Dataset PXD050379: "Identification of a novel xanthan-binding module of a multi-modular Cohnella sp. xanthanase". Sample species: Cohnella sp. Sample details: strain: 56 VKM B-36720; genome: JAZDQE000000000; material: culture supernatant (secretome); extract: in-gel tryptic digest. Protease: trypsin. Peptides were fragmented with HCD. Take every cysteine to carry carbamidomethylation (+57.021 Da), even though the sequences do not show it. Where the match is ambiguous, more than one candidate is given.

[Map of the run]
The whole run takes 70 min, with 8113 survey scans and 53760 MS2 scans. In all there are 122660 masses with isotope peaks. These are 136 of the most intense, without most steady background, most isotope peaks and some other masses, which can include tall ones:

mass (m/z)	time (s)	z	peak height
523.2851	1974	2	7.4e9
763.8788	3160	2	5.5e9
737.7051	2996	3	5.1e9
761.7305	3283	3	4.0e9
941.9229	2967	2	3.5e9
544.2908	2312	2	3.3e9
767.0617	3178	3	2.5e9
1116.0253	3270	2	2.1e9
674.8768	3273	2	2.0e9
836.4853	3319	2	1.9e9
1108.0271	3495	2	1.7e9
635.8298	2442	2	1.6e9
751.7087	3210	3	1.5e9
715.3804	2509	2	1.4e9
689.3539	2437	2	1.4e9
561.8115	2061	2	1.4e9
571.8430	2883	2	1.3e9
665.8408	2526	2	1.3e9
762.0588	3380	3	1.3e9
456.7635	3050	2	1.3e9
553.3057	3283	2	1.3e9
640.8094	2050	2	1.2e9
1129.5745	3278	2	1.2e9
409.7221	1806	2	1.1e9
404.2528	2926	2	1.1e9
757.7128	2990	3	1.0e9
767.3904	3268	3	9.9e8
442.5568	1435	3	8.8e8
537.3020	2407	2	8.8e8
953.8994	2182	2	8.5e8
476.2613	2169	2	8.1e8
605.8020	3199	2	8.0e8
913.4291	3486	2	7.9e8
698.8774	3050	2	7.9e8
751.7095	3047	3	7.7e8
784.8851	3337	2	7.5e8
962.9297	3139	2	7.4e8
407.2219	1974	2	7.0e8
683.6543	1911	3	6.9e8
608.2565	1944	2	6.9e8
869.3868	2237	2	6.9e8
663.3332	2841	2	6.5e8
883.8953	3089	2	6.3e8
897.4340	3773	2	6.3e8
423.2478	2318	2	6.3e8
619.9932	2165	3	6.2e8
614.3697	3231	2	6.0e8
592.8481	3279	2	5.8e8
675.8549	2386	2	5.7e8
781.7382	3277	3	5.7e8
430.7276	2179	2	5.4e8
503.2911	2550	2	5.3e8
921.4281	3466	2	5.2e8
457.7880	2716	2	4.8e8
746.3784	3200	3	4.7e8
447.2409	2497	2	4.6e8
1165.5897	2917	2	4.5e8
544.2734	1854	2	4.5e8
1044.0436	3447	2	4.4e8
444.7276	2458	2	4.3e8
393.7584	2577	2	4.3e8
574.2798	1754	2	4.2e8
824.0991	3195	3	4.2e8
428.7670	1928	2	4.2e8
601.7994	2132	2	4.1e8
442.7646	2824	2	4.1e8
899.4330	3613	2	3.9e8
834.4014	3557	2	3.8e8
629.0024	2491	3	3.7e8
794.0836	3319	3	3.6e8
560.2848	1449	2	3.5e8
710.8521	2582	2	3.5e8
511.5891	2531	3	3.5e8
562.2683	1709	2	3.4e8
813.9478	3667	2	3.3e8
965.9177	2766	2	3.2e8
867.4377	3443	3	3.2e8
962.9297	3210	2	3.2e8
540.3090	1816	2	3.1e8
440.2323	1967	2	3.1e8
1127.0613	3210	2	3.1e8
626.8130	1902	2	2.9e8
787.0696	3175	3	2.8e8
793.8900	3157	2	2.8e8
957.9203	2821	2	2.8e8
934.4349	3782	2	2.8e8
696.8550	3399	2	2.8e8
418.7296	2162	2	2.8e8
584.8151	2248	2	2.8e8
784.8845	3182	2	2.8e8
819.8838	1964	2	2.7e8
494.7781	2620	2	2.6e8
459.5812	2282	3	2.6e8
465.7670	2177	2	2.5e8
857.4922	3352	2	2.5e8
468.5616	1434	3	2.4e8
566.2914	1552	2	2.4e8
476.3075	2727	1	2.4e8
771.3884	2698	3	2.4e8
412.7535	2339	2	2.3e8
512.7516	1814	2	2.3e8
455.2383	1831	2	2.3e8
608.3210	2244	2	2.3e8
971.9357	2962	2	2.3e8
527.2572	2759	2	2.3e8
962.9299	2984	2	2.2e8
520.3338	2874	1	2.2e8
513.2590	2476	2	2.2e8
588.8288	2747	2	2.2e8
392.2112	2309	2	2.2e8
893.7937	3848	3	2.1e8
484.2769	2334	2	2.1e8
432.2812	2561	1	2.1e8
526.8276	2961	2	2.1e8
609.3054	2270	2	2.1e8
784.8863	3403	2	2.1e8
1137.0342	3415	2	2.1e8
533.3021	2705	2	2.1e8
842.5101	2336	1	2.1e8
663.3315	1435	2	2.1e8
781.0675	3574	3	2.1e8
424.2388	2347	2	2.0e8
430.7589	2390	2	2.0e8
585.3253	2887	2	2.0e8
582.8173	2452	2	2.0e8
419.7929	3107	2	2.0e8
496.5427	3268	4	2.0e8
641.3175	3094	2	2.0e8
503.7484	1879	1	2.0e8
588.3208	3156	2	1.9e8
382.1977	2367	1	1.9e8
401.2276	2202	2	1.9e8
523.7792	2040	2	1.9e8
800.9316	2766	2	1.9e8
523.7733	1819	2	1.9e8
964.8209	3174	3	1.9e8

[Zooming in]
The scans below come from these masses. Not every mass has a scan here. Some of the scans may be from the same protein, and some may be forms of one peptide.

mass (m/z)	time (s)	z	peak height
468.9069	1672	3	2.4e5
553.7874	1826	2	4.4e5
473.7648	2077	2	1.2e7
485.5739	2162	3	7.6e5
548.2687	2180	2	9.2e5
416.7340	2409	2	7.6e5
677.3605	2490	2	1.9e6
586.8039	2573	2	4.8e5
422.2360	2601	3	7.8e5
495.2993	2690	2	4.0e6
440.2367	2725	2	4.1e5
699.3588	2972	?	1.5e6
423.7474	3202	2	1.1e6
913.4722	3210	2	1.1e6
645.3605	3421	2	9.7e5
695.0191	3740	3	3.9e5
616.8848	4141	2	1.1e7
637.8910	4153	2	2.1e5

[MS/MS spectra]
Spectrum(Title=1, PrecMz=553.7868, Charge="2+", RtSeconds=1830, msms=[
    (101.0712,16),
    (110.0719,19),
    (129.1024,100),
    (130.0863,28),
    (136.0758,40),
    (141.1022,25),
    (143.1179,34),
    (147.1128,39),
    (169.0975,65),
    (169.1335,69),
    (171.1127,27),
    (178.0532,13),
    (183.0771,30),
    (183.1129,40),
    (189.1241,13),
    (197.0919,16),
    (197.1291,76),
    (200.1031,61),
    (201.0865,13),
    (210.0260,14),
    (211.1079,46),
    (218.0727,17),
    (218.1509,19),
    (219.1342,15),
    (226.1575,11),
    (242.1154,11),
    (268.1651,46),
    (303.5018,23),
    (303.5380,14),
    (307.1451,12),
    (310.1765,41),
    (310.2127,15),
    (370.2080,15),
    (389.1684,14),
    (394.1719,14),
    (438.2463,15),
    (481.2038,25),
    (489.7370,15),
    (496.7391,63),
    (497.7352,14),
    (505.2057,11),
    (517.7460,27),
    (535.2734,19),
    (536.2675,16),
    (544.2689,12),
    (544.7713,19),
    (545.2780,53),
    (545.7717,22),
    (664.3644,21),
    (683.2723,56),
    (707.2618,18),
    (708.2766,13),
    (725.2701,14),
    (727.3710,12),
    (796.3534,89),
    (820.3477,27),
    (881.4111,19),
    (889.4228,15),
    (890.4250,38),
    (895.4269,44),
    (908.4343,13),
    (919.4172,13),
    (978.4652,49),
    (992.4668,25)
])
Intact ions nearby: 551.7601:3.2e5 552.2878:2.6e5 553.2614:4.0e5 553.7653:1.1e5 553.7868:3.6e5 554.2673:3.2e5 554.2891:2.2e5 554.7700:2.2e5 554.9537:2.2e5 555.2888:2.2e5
Sequences that fit:
* KPENWYAAK: about even, 50%
Source protein: ABC transporter substrate-binding protein (KB449_33195, A0ABT6TTI9, Cohnella hashimotonis), if the peptide is right
Peak annotations: {"129.1024": "y1-H2O", "545.2780": "precursor-NH3 2+", "978.4652": "y8", "136.0758": "Y immonium", "147.1128": "y1", "130.0863": "y1-NH3", "218.1509": "y2", "881.4111": "y7", "544.7713": "precursor-H2O 2+", "889.4228": "b7", "489.7370": "y8 2+", "226.1575": "b2"}

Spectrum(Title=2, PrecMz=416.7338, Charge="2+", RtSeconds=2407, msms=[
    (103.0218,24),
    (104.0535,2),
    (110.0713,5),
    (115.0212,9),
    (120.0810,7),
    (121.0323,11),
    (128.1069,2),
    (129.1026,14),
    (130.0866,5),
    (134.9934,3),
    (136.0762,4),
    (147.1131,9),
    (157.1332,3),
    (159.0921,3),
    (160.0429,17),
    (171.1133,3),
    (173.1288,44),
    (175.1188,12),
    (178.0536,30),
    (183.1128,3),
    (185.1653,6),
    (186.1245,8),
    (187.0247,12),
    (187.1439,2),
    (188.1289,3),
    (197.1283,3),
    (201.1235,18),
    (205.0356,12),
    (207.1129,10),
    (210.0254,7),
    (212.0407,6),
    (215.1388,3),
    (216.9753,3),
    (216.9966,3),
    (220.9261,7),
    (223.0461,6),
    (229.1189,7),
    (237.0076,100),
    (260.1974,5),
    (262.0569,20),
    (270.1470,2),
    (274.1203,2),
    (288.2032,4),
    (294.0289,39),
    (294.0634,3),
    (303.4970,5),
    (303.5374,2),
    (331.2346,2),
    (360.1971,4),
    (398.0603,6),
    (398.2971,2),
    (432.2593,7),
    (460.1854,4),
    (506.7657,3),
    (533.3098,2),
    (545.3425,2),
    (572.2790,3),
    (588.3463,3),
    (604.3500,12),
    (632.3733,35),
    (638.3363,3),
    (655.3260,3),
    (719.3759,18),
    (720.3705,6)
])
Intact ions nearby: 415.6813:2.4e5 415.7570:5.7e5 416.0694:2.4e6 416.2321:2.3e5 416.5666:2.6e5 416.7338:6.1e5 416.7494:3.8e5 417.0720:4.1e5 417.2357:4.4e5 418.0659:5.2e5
Sequences that fit:
* IDAAMALK: highly likely, 90%
Source protein: Tail fiber protein (KB449_26400, A0ABT6TNS8, Cohnella hashimotonis)
Peak annotations: {"719.3759": "y7", "201.1235": "a2", "129.1026": "y1-H2O", "604.3500": "y6", "147.1131": "y1", "229.1189": "b2", "130.0866": "y1-NH3", "260.1974": "y2", "331.2346": "y3", "104.0535": "M immonium", "533.3098": "y5"}

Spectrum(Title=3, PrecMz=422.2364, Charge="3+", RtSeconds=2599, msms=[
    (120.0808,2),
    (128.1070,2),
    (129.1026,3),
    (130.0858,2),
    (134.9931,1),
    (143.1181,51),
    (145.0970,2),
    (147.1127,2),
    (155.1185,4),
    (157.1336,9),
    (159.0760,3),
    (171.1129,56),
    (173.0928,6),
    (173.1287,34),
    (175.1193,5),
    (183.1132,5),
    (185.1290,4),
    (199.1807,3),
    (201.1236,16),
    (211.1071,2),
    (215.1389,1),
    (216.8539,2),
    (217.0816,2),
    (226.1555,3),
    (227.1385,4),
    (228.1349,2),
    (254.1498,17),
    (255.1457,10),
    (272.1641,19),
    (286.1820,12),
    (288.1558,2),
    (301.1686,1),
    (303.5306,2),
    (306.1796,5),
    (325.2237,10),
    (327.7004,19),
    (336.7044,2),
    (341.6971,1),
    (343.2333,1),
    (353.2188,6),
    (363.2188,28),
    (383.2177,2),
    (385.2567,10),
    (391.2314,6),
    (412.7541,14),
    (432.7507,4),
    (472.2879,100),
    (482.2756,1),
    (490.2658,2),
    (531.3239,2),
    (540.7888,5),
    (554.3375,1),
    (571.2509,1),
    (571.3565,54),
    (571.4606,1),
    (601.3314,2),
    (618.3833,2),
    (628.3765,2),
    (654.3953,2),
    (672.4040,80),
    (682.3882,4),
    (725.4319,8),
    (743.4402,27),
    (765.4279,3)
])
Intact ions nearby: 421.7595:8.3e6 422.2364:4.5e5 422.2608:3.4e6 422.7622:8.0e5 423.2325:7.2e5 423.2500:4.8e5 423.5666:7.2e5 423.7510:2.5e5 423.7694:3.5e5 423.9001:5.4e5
Sequences that fit:
* ALTDVSFKVER: highly likely, 90%
Source protein: Sugar ABC transporter ATP-binding protein (gguA, A0ABT6TLF2, Cohnella hashimotonis)
Peak annotations: {"157.1336": "a2", "540.7888": "y9 2+", "175.1193": "y1", "185.1290": "b2", "432.7507": "y7 2+", "765.4279": "y6", "383.2177": "y6 2+", "120.0808": "F immonium", "490.2658": "y8 2+", "531.3239": "y4"}
Probable second peptide in the scan: VATVSLPR/2 at m/z 421.76, with b2 171.1129, y3 385.2567, y4 472.2879, y5 571.3565, y6 672.4040, y7 743.4402

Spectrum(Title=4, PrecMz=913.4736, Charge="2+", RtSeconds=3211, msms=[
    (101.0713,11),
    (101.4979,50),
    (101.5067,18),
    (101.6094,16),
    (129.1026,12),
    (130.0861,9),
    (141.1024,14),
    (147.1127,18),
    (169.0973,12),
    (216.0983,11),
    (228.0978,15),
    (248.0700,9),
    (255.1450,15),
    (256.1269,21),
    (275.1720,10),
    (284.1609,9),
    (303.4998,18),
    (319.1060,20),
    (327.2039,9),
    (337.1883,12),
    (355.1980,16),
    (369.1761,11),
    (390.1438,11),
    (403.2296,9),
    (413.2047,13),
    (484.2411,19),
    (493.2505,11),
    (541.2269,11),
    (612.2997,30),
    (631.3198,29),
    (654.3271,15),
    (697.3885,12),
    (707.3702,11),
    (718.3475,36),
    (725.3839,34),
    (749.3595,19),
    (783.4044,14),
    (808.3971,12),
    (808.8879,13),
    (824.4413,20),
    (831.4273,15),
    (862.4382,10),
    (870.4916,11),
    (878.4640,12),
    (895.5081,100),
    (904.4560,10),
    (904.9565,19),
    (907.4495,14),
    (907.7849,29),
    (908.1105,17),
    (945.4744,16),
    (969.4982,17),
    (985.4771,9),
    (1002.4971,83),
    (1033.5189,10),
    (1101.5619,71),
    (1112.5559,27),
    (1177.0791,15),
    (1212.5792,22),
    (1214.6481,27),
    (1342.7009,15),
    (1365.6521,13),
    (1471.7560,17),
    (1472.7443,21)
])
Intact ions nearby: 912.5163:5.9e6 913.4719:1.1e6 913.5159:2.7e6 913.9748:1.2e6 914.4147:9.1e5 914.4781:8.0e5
Sequences that fit:
* APSVEQIVGNLSGGNQQK: almost certain, 99%
Source protein: Sugar ABC transporter ATP-binding protein (gguA, A0ABT6TLF2, Cohnella hashimotonis)
Peak annotations: {"1002.4971": "y10", "1101.5619": "y11", "718.3475": "y7", "725.3839": "b7", "612.2997": "b6", "631.3198": "y6", "1214.6481": "y12", "256.1269": "b3", "824.4413": "b8", "904.9565": "precursor-NH3 2+", "484.2411": "b5", "147.1127": "y1", "1471.7560": "y14", "945.4744": "y9", "355.1980": "b4", "1342.7009": "y13", "831.4273": "y8", "141.1024": "a2", "413.2047": "PSVE internal", "129.1026": "y1-H2O", "337.1883": "b4-H2O", "697.3885": "a7", "169.0973": "b2", "101.0713": "Q immonium", "707.3702": "b7-H2O", "904.4560": "precursor-H2O 2+", "275.1720": "y2", "327.2039": "a4", "130.0861": "y1-NH3", "403.2296": "y3", "985.4771": "y10-NH3", "284.1609": "PSV internal"}

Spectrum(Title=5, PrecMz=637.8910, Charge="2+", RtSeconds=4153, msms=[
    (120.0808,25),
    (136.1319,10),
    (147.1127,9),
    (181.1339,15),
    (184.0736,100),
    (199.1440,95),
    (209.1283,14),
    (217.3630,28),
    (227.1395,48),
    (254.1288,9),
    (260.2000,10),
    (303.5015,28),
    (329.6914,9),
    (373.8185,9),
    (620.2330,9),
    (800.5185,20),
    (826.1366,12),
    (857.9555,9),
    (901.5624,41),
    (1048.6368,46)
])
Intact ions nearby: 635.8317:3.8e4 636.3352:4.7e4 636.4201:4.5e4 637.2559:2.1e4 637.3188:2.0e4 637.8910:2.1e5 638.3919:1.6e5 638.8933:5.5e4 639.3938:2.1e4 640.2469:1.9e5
Sequences that fit:
* (ac)-AIFTSILNLLK: almost certain, 99%
Source protein: Tail fiber protein (KB449_26400, A0ABT6TNS8, Cohnella hashimotonis)
Peak annotations: {"199.1440": "a2", "227.1395": "b2", "1048.6368": "y9", "901.5624": "y8", "120.0808": "F immonium", "800.5185": "y7", "209.1283": "b2-H2O", "260.2000": "y2", "147.1127": "y1"}

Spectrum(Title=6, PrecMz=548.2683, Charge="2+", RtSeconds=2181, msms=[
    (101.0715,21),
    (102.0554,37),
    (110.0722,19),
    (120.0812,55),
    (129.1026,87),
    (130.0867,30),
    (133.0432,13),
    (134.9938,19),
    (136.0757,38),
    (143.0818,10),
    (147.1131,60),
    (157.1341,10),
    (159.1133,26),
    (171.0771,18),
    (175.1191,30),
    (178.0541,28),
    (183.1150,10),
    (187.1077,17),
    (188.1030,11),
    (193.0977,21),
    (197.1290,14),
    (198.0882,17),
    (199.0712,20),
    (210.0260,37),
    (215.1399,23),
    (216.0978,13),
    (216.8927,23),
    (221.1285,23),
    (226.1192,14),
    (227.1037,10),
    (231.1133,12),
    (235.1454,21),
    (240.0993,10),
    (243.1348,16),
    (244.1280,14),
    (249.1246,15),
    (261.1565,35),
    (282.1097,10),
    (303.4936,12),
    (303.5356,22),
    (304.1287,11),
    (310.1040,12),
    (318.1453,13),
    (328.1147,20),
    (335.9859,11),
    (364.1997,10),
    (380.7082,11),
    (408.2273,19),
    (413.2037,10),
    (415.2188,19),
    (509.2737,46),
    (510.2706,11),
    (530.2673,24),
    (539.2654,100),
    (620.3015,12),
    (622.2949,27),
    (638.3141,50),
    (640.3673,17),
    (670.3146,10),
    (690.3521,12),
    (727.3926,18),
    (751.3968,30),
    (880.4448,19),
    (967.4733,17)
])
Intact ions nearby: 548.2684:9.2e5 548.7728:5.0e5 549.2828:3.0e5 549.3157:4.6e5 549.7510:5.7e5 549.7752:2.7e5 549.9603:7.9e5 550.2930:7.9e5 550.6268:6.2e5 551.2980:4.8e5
Sequences that fit:
* QSELETFNK: almost certain, 99%
Source protein: ABC transporter substrate-binding protein (KB449_33195, A0ABT6TTI9, Cohnella hashimotonis)
Peak annotations: {"539.2654": "precursor-H2O 2+", "129.1026": "y1-H2O", "147.1131": "y1", "120.0812": "F immonium", "638.3141": "y5", "509.2737": "y4", "102.0554": "E immonium", "261.1565": "y2", "130.0867": "y1-NH3", "751.3968": "y6", "221.1285": "TF-CO internal", "215.1399": "EL-CO internal", "101.0715": "a1", "199.0712": "b2-NH3", "328.1147": "b3-NH3", "408.2273": "y3", "880.4448": "y7", "967.4733": "y8", "198.0882": "b2-H2O", "243.1348": "EL internal", "249.1246": "TF internal", "244.1280": "y2-NH3", "216.0978": "b2", "231.1133": "TF-H2O internal", "620.3015": "y5-H2O", "188.1030": "a2"}

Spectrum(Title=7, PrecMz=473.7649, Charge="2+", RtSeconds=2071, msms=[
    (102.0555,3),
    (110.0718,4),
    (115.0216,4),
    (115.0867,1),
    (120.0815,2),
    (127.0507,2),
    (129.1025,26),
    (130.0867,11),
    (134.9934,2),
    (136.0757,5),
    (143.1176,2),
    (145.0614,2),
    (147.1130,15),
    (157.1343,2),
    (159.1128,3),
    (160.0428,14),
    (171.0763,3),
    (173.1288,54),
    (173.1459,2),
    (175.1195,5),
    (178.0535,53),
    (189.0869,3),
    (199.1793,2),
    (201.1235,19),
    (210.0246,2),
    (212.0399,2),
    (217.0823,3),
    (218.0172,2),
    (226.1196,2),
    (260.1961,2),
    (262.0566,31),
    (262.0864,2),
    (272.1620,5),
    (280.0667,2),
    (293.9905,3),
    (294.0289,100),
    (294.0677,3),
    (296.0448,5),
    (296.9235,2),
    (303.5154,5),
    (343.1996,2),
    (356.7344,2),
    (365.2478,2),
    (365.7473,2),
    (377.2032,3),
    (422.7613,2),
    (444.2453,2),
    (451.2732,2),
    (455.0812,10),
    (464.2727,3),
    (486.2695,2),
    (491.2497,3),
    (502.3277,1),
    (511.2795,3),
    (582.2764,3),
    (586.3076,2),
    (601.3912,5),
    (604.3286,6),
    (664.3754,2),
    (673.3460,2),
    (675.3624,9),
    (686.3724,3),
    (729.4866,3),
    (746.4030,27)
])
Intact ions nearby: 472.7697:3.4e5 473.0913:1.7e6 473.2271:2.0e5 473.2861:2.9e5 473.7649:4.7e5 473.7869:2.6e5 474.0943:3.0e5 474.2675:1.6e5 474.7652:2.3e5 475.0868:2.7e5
Sequences that fit:
* SLAALNTEK: almost certain, 99%
Source protein: Tail fiber protein (KB449_26400, A0ABT6TNS8, Cohnella hashimotonis)
Peak annotations: {"173.1288": "a2", "746.4030": "y7", "129.1025": "y1-H2O", "201.1235": "b2", "147.1130": "y1", "130.0867": "y1-NH3", "675.3624": "y6", "604.3286": "y5", "272.1620": "b3", "102.0555": "E immonium", "491.2497": "y4", "377.2032": "y3", "343.1996": "b4"}
Probable second peptide in the scan: TDKVELLK/2 at m/z 473.29, with b2 217.0823, y2 260.1961, b4 444.2453, y4 502.3277, y5 601.3912, b6 686.3724, y6 729.4866

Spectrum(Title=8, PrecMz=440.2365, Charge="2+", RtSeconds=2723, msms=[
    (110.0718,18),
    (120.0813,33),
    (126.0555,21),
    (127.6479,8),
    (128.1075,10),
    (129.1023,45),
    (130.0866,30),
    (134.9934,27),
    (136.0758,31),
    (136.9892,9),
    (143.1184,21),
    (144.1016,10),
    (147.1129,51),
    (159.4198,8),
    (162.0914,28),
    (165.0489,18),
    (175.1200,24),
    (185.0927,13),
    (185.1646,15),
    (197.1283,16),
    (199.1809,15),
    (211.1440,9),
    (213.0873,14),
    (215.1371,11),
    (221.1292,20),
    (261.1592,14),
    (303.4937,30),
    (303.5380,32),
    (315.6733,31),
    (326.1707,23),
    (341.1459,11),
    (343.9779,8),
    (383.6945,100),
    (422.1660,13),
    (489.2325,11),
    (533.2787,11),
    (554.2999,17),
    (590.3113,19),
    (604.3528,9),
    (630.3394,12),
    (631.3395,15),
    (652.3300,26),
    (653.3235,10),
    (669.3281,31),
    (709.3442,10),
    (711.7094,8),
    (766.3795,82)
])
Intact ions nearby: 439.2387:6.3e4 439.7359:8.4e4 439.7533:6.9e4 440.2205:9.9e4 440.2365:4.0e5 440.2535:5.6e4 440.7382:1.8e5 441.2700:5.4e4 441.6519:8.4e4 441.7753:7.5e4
Sequences that fit:
* IPDLYMK: about even, 55%
Source protein: ABC transporter substrate-binding protein (KB449_33195, A0ABT6TTI9, Cohnella hashimotonis), if the peptide is right
Peak annotations: {"383.6945": "y6 2+", "766.3795": "y6", "147.1129": "y1", "129.1023": "y1-H2O", "669.3281": "y5", "136.0758": "Y immonium", "130.0866": "y1-NH3", "326.1707": "b3", "554.2999": "y4", "489.2325": "PDLY internal", "211.1440": "b2"}

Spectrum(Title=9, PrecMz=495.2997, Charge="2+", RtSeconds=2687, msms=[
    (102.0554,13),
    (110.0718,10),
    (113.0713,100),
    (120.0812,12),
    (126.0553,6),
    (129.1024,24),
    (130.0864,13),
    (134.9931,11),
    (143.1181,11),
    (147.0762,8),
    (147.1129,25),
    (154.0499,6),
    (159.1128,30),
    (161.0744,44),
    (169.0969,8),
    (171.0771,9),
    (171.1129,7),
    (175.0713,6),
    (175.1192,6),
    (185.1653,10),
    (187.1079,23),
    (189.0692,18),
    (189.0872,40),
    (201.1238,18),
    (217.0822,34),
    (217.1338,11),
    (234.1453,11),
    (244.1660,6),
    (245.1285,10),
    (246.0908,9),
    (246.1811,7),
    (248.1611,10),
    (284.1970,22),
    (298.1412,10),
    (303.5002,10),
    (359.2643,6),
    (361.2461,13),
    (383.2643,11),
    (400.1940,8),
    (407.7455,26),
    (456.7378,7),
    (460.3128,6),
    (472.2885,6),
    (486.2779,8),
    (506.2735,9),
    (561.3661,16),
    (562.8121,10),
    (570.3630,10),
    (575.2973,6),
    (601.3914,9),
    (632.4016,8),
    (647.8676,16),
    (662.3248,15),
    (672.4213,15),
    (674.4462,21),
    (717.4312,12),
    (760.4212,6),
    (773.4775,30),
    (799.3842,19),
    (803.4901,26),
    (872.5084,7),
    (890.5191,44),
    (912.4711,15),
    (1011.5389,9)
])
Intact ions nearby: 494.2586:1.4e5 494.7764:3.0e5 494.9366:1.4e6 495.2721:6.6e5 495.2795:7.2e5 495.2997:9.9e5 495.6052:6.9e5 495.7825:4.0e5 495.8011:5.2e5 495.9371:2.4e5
Sequences that fit: no confident match

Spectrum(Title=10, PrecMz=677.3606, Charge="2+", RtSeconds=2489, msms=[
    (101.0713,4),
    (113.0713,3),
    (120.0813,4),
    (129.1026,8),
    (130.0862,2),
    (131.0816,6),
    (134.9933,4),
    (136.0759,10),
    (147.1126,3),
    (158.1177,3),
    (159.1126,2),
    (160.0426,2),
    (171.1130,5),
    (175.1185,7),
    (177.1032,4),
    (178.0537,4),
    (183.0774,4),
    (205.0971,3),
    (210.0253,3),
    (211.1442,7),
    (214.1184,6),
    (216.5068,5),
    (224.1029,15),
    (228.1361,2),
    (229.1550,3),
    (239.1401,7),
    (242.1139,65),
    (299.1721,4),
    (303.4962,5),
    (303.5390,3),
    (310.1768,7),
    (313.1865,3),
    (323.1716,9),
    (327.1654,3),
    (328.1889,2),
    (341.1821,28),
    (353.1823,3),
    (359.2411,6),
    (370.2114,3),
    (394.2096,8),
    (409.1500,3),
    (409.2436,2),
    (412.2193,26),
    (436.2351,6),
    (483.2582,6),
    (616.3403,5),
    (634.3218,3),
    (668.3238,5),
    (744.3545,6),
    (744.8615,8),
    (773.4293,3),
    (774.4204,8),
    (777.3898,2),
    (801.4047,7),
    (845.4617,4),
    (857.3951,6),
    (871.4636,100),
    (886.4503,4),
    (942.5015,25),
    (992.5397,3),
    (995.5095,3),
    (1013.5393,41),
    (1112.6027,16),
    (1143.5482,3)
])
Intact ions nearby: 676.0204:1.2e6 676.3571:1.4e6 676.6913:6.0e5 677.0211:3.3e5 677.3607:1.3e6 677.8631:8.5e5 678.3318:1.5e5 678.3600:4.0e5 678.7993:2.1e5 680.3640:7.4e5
Sequences that fit:
* (ac)-AQVAAPSAAADIAR: more likely than not, 75%
Source protein: Tail fiber protein (KB449_26400, A0ABT6TNS8, Cohnella hashimotonis), if the peptide is right
Peak annotations: {"871.4636": "y9", "242.1139": "b2", "1013.5393": "y11", "341.1821": "b3", "412.2193": "b4", "942.5015": "y10", "1112.6027": "y12", "224.1029": "b2-H2O", "323.1716": "b3-H2O", "394.2096": "b4-H2O", "175.1185": "y1", "483.2582": "b5", "436.2351": "y9 2+", "214.1184": "a2", "359.2411": "y3", "616.3403": "y6", "171.1130": "VA internal", "299.1721": "QVA internal", "101.0713": "Q immonium", "327.1654": "AAPS internal", "370.2114": "QVAA internal", "313.1865": "a3", "228.1361": "QV internal"}

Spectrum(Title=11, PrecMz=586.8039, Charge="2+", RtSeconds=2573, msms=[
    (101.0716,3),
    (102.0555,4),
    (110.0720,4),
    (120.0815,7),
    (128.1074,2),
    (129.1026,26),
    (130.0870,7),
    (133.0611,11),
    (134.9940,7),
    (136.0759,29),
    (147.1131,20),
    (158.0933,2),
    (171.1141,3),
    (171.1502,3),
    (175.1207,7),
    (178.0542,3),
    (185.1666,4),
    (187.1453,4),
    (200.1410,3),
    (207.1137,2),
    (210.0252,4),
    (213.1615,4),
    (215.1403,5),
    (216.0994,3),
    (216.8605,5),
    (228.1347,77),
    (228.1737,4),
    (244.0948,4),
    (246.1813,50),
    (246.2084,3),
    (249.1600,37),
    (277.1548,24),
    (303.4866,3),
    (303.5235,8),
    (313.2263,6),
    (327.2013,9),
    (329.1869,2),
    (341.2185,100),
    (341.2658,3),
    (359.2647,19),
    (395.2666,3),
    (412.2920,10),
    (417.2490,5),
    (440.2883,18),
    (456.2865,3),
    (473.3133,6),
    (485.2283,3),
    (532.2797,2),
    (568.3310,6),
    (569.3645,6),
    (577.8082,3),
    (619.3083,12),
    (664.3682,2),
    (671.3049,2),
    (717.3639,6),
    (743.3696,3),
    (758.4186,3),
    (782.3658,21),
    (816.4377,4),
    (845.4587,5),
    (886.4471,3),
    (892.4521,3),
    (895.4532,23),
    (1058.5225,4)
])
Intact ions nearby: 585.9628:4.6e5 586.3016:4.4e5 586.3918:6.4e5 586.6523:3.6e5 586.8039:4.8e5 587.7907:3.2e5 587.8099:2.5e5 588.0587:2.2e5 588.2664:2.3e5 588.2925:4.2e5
Sequences that fit: unassigned

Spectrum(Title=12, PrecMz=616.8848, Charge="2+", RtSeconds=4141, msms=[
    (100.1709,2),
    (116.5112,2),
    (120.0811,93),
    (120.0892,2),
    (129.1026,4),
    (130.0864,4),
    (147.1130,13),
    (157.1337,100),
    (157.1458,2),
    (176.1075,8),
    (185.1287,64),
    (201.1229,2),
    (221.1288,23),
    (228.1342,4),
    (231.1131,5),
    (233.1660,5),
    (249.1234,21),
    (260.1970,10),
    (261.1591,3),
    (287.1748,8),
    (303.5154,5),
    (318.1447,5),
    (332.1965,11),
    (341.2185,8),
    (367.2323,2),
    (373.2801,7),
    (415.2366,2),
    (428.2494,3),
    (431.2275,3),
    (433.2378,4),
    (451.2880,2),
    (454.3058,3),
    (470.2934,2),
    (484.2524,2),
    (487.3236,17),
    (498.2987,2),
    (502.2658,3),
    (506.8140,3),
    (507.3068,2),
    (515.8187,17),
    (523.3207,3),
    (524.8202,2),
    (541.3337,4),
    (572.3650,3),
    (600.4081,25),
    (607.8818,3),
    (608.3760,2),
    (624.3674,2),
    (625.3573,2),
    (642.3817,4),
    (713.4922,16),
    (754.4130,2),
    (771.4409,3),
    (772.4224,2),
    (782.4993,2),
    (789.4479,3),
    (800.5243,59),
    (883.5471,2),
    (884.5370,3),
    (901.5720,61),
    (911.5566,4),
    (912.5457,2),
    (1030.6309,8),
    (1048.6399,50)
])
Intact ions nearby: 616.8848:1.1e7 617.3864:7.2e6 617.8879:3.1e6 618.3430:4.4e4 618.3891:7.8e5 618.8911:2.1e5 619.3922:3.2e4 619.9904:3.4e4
Relative to scan 5, this peptide measures about 42.01 Da lighter. The peaks in common include scan 5's y1, y2, y7, y8 and y9. Moved by the same mass: scan 5's b2 to 185.1287.
Sequences that fit:
* AIFTSILNLLK: almost certain, 99%
Source protein: Tail fiber protein (KB449_26400, A0ABT6TNS8, Cohnella hashimotonis)
Peak annotations: {"157.1337": "a2", "120.0811": "F immonium", "185.1287": "b2", "901.5720": "y8", "800.5243": "y7", "1048.6399": "y9", "600.4081": "y5", "221.1288": "FT-CO internal", "249.1234": "FT internal", "515.8187": "y9-H2O 2+", "487.3236": "y4", "713.4922": "y6", "147.1130": "y1", "332.1965": "b3", "260.1970": "y2", "1030.6309": "y9-H2O", "341.2185": "ILN internal", "373.2801": "y3", "231.1131": "FT-H2O internal", "233.1660": "IF-CO internal", "130.0864": "y1-NH3", "228.1342": "LN internal", "129.1026": "y1-H2O", "502.2658": "b5-H2O", "572.3650": "y10-H2O 2+", "884.5370": "y8-NH3", "607.8818": "precursor-H2O 2+", "261.1591": "IF internal", "454.3058": "ILNL internal", "428.2494": "SILN internal", "608.3760": "precursor-NH3 2+", "470.2934": "y4-NH3", "415.2366": "b4-H2O", "524.8202": "y9 2+", "201.1229": "SI internal", "451.2880": "y8 2+"}

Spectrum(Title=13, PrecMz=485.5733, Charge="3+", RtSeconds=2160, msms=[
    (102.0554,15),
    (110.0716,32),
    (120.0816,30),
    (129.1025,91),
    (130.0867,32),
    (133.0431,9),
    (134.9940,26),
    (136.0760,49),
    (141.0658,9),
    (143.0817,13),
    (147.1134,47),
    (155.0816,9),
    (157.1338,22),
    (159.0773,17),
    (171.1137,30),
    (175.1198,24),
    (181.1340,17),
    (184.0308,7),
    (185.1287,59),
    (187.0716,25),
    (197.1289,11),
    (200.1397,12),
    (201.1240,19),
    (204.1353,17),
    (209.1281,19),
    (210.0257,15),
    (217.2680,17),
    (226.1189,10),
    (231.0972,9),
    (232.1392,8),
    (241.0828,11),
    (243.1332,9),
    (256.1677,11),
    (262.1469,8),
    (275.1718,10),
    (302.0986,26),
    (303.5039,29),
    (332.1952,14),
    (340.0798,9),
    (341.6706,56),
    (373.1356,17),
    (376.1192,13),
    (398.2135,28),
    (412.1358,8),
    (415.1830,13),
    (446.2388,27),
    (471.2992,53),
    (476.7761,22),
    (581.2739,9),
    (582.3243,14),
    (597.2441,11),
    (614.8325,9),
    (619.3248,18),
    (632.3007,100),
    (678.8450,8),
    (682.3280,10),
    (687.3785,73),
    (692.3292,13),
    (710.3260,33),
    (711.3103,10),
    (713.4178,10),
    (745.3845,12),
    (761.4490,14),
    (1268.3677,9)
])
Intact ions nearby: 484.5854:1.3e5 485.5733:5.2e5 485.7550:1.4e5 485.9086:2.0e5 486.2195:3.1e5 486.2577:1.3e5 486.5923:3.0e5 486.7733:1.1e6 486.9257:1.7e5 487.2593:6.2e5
Sequences that fit:
* GEIHCLIGENGAGK: almost certain, 99%
Source protein: Sugar ABC transporter ATP-binding protein (gguA, A0ABT6TLF2, Cohnella hashimotonis)
Peak annotations: {"632.3007": "y7", "129.1025": "y1-H2O", "147.1134": "y1", "710.3260": "b6", "110.0716": "H immonium", "130.0867": "y1-NH3", "446.2388": "y5", "187.0716": "b2", "159.0773": "a2", "204.1353": "y2", "102.0554": "E immonium", "332.1952": "y4", "692.3292": "b6-H2O", "745.3845": "y8", "597.2441": "b5", "275.1718": "y3", "133.0431": "C(cam) immonium"}

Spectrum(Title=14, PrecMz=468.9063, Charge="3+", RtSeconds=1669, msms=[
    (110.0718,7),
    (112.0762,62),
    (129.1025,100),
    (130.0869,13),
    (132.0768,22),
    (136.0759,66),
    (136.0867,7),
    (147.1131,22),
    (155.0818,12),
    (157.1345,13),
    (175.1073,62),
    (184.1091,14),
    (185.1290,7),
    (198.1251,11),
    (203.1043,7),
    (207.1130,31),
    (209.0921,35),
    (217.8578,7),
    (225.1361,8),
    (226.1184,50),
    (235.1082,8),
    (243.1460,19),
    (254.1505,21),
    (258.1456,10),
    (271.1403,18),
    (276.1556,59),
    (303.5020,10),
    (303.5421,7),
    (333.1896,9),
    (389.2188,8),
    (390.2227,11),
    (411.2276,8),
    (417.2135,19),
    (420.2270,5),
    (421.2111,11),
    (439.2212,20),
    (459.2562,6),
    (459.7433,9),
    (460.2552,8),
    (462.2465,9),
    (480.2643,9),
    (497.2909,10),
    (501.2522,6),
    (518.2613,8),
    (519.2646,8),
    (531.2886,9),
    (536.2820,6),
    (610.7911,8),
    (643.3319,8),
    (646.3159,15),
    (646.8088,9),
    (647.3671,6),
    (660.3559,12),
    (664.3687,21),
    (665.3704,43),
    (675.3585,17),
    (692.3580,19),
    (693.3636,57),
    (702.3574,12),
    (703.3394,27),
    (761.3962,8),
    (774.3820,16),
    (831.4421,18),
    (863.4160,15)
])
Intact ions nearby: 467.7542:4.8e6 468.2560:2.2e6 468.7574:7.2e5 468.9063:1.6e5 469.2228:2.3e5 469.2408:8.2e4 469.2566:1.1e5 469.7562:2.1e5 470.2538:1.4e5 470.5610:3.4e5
Sequences that fit:
* LADGGKPETPYEK: highly likely, 95%
Source protein: ABC transporter substrate-binding protein (KB449_33195, A0ABT6TTI9, Cohnella hashimotonis)
Peak annotations: {"129.1025": "y1-H2O", "136.0759": "Y immonium", "276.1556": "y2", "147.1131": "y1", "439.2212": "y3", "243.1460": "GGK internal", "863.4160": "y7", "646.3159": "y12 2+", "130.0869": "y1-NH3", "157.1345": "a2", "421.2111": "y3-H2O", "258.1456": "y2-H2O", "610.7911": "y11 2+", "518.2613": "y4-H2O", "185.1290": "b2"}

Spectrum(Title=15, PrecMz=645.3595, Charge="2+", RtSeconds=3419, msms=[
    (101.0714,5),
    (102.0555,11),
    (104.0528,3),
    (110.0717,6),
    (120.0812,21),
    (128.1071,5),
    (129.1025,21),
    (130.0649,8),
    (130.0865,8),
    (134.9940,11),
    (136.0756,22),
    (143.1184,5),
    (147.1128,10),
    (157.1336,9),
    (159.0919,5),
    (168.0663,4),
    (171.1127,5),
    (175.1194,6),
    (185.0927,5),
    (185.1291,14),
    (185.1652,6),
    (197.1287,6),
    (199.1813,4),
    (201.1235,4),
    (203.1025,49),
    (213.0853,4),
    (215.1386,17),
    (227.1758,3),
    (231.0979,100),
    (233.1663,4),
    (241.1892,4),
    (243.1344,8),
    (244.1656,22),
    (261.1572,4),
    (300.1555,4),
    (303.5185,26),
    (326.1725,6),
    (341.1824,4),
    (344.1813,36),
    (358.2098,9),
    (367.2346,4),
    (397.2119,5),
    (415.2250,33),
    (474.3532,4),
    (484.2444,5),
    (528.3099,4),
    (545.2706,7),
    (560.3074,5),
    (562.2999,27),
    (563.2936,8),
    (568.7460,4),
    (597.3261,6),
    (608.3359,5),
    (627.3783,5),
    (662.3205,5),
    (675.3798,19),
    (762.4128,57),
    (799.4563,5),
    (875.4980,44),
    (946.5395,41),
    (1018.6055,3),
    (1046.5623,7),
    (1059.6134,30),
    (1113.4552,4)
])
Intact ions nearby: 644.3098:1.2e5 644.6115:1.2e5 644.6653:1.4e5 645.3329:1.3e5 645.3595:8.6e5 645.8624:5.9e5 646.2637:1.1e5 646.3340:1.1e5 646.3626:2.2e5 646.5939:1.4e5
Sequences that fit:
* TELALSIFGNPK: almost certain, 99%
Source protein: Sugar ABC transporter ATP-binding protein (gguA, A0ABT6TLF2, Cohnella hashimotonis)
Peak annotations: {"231.0979": "b2", "762.4128": "y7", "203.1025": "a2", "875.4980": "b8", "946.5395": "y9", "344.1813": "b3", "415.2250": "b4", "1059.6134": "y10", "562.2999": "y5", "244.1656": "y2", "120.0812": "F immonium", "129.1025": "y1-H2O", "675.3798": "y6", "215.1386": "EL-CO internal", "185.1291": "LA internal", "102.0555": "E immonium", "147.1128": "y1", "358.2098": "y3", "157.1336": "LA-CO internal", "243.1344": "EL internal", "130.0865": "y1-NH3", "1046.5623": "b10", "545.2706": "y5-NH3", "326.1725": "b3-H2O", "597.3261": "b6-H2O", "397.2119": "b4-H2O", "528.3099": "b5", "341.1824": "y3-NH3", "201.1235": "LS internal", "213.0853": "b2-H2O"}

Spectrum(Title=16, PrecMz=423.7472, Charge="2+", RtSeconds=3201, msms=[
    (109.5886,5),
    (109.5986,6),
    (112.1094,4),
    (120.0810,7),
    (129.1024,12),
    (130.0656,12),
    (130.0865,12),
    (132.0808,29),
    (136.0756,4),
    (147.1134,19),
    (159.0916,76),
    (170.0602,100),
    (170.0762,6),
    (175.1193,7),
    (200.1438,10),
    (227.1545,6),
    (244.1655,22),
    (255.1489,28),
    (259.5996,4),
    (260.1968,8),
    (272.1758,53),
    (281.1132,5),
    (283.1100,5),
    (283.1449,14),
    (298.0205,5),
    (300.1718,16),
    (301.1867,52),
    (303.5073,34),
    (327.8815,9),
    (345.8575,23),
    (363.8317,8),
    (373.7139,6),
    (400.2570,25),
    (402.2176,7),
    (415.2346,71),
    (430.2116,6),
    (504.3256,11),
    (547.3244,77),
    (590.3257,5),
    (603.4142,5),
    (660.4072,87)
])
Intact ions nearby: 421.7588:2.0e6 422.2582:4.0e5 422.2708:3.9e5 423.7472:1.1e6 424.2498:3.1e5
Sequences that fit:
* WLFVGPK: almost certain, 99%
Source protein: Sugar ABC transporter ATP-binding protein (gguA, A0ABT6TLF2, Cohnella hashimotonis)
Peak annotations: {"660.4072": "y6", "547.3244": "y5", "159.0916": "W immonium", "415.2346": "precursor-NH3 2+", "272.1758": "a2", "301.1867": "y3", "400.2570": "y4", "244.1655": "y2", "147.1134": "y1", "300.1718": "b2", "130.0865": "y1-NH3", "129.1024": "y1-H2O", "120.0810": "F immonium"}

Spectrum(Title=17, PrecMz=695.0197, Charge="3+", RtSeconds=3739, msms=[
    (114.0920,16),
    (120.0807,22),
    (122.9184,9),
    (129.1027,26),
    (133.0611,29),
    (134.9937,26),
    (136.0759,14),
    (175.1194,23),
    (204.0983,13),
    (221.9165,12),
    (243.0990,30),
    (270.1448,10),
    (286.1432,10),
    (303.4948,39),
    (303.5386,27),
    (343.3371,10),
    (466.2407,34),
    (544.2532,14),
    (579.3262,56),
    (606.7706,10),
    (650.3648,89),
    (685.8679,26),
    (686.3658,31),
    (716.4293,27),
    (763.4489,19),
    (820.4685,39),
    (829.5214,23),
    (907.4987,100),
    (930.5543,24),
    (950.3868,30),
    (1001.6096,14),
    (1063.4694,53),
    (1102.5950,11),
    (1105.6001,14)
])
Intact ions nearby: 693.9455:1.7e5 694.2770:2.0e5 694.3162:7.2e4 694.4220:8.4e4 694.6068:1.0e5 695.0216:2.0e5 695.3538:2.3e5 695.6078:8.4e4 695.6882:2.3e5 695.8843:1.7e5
Sequences that fit:
* DGLFHYGCLLSGLALYQR: almost certain, 99%
Source protein: PilZ domain-containing protein (KB449_19835, A0ABT6TKY5, Cohnella hashimotonis)
Peak annotations: {"907.4987": "y8", "650.3648": "y5", "579.3262": "y4", "1063.4694": "b9", "820.4685": "y7", "466.2407": "y3", "950.3868": "b8", "175.1194": "y1", "120.0807": "F immonium", "763.4489": "y6", "136.0759": "Y immonium", "286.1432": "b3"}

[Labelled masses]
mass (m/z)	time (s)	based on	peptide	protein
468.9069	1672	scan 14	LADGGKPETPYEK	ABC transporter substrate-binding protein (A0ABT6TTI9)
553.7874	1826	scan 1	KPENWYAAK (uncertain)	ABC transporter substrate-binding protein (A0ABT6TTI9), if the peptide is right
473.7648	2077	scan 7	SLAALNTEK	Tail fiber protein (A0ABT6TNS8)
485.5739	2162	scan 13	GEIHCLIGENGAGK	gguA
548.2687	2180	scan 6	QSELETFNK	ABC transporter substrate-binding protein (A0ABT6TTI9)
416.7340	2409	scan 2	IDAAMALK	Tail fiber protein (A0ABT6TNS8)
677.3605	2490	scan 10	(ac)-AQVAAPSAAADIAR (uncertain)	Tail fiber protein (A0ABT6TNS8), if the peptide is right
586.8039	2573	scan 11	no label	-
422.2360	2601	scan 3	ALTDVSFKVER	gguA
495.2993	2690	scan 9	no label	-
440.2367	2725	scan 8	IPDLYMK (uncertain)	ABC transporter substrate-binding protein (A0ABT6TTI9), if the peptide is right
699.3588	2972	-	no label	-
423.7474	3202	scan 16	WLFVGPK	gguA
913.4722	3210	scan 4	APSVEQIVGNLSGGNQQK	gguA
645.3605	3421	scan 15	TELALSIFGNPK	gguA
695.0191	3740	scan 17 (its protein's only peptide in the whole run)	DGLFHYGCLLSGLALYQR	PilZ domain-containing protein (A0ABT6TKY5) (rests on one peptide)
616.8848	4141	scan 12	AIFTSILNLLK	Tail fiber protein (A0ABT6TNS8)
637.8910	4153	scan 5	(ac)-AIFTSILNLLK	Tail fiber protein (A0ABT6TNS8)

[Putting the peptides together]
- Scans 2, 5, 7 and 12: 3 peptides of Tail fiber protein (KB449_26400, A0ABT6TNS8, Cohnella hashimotonis). These scans cover residues 2-12, 36-43 and 407-415 of its 1006 residues. Scan 10 may belong here too.
- Scans 3, 4, 13, 15 and 16: 5 peptides of Sugar ABC transporter ATP-binding protein (gguA, A0ABT6TLF2, Cohnella hashimotonis). These scans cover residues 20-44, 304-315, 399-416 and 422-428 of its 506 residues.
- Scans 6 and 14: 2 peptides of ABC transporter substrate-binding protein (KB449_33195, A0ABT6TTI9, Cohnella hashimotonis). These scans cover residues 463-475 and 521-529 of its 568 residues. Scans 1 and 8 may belong here too.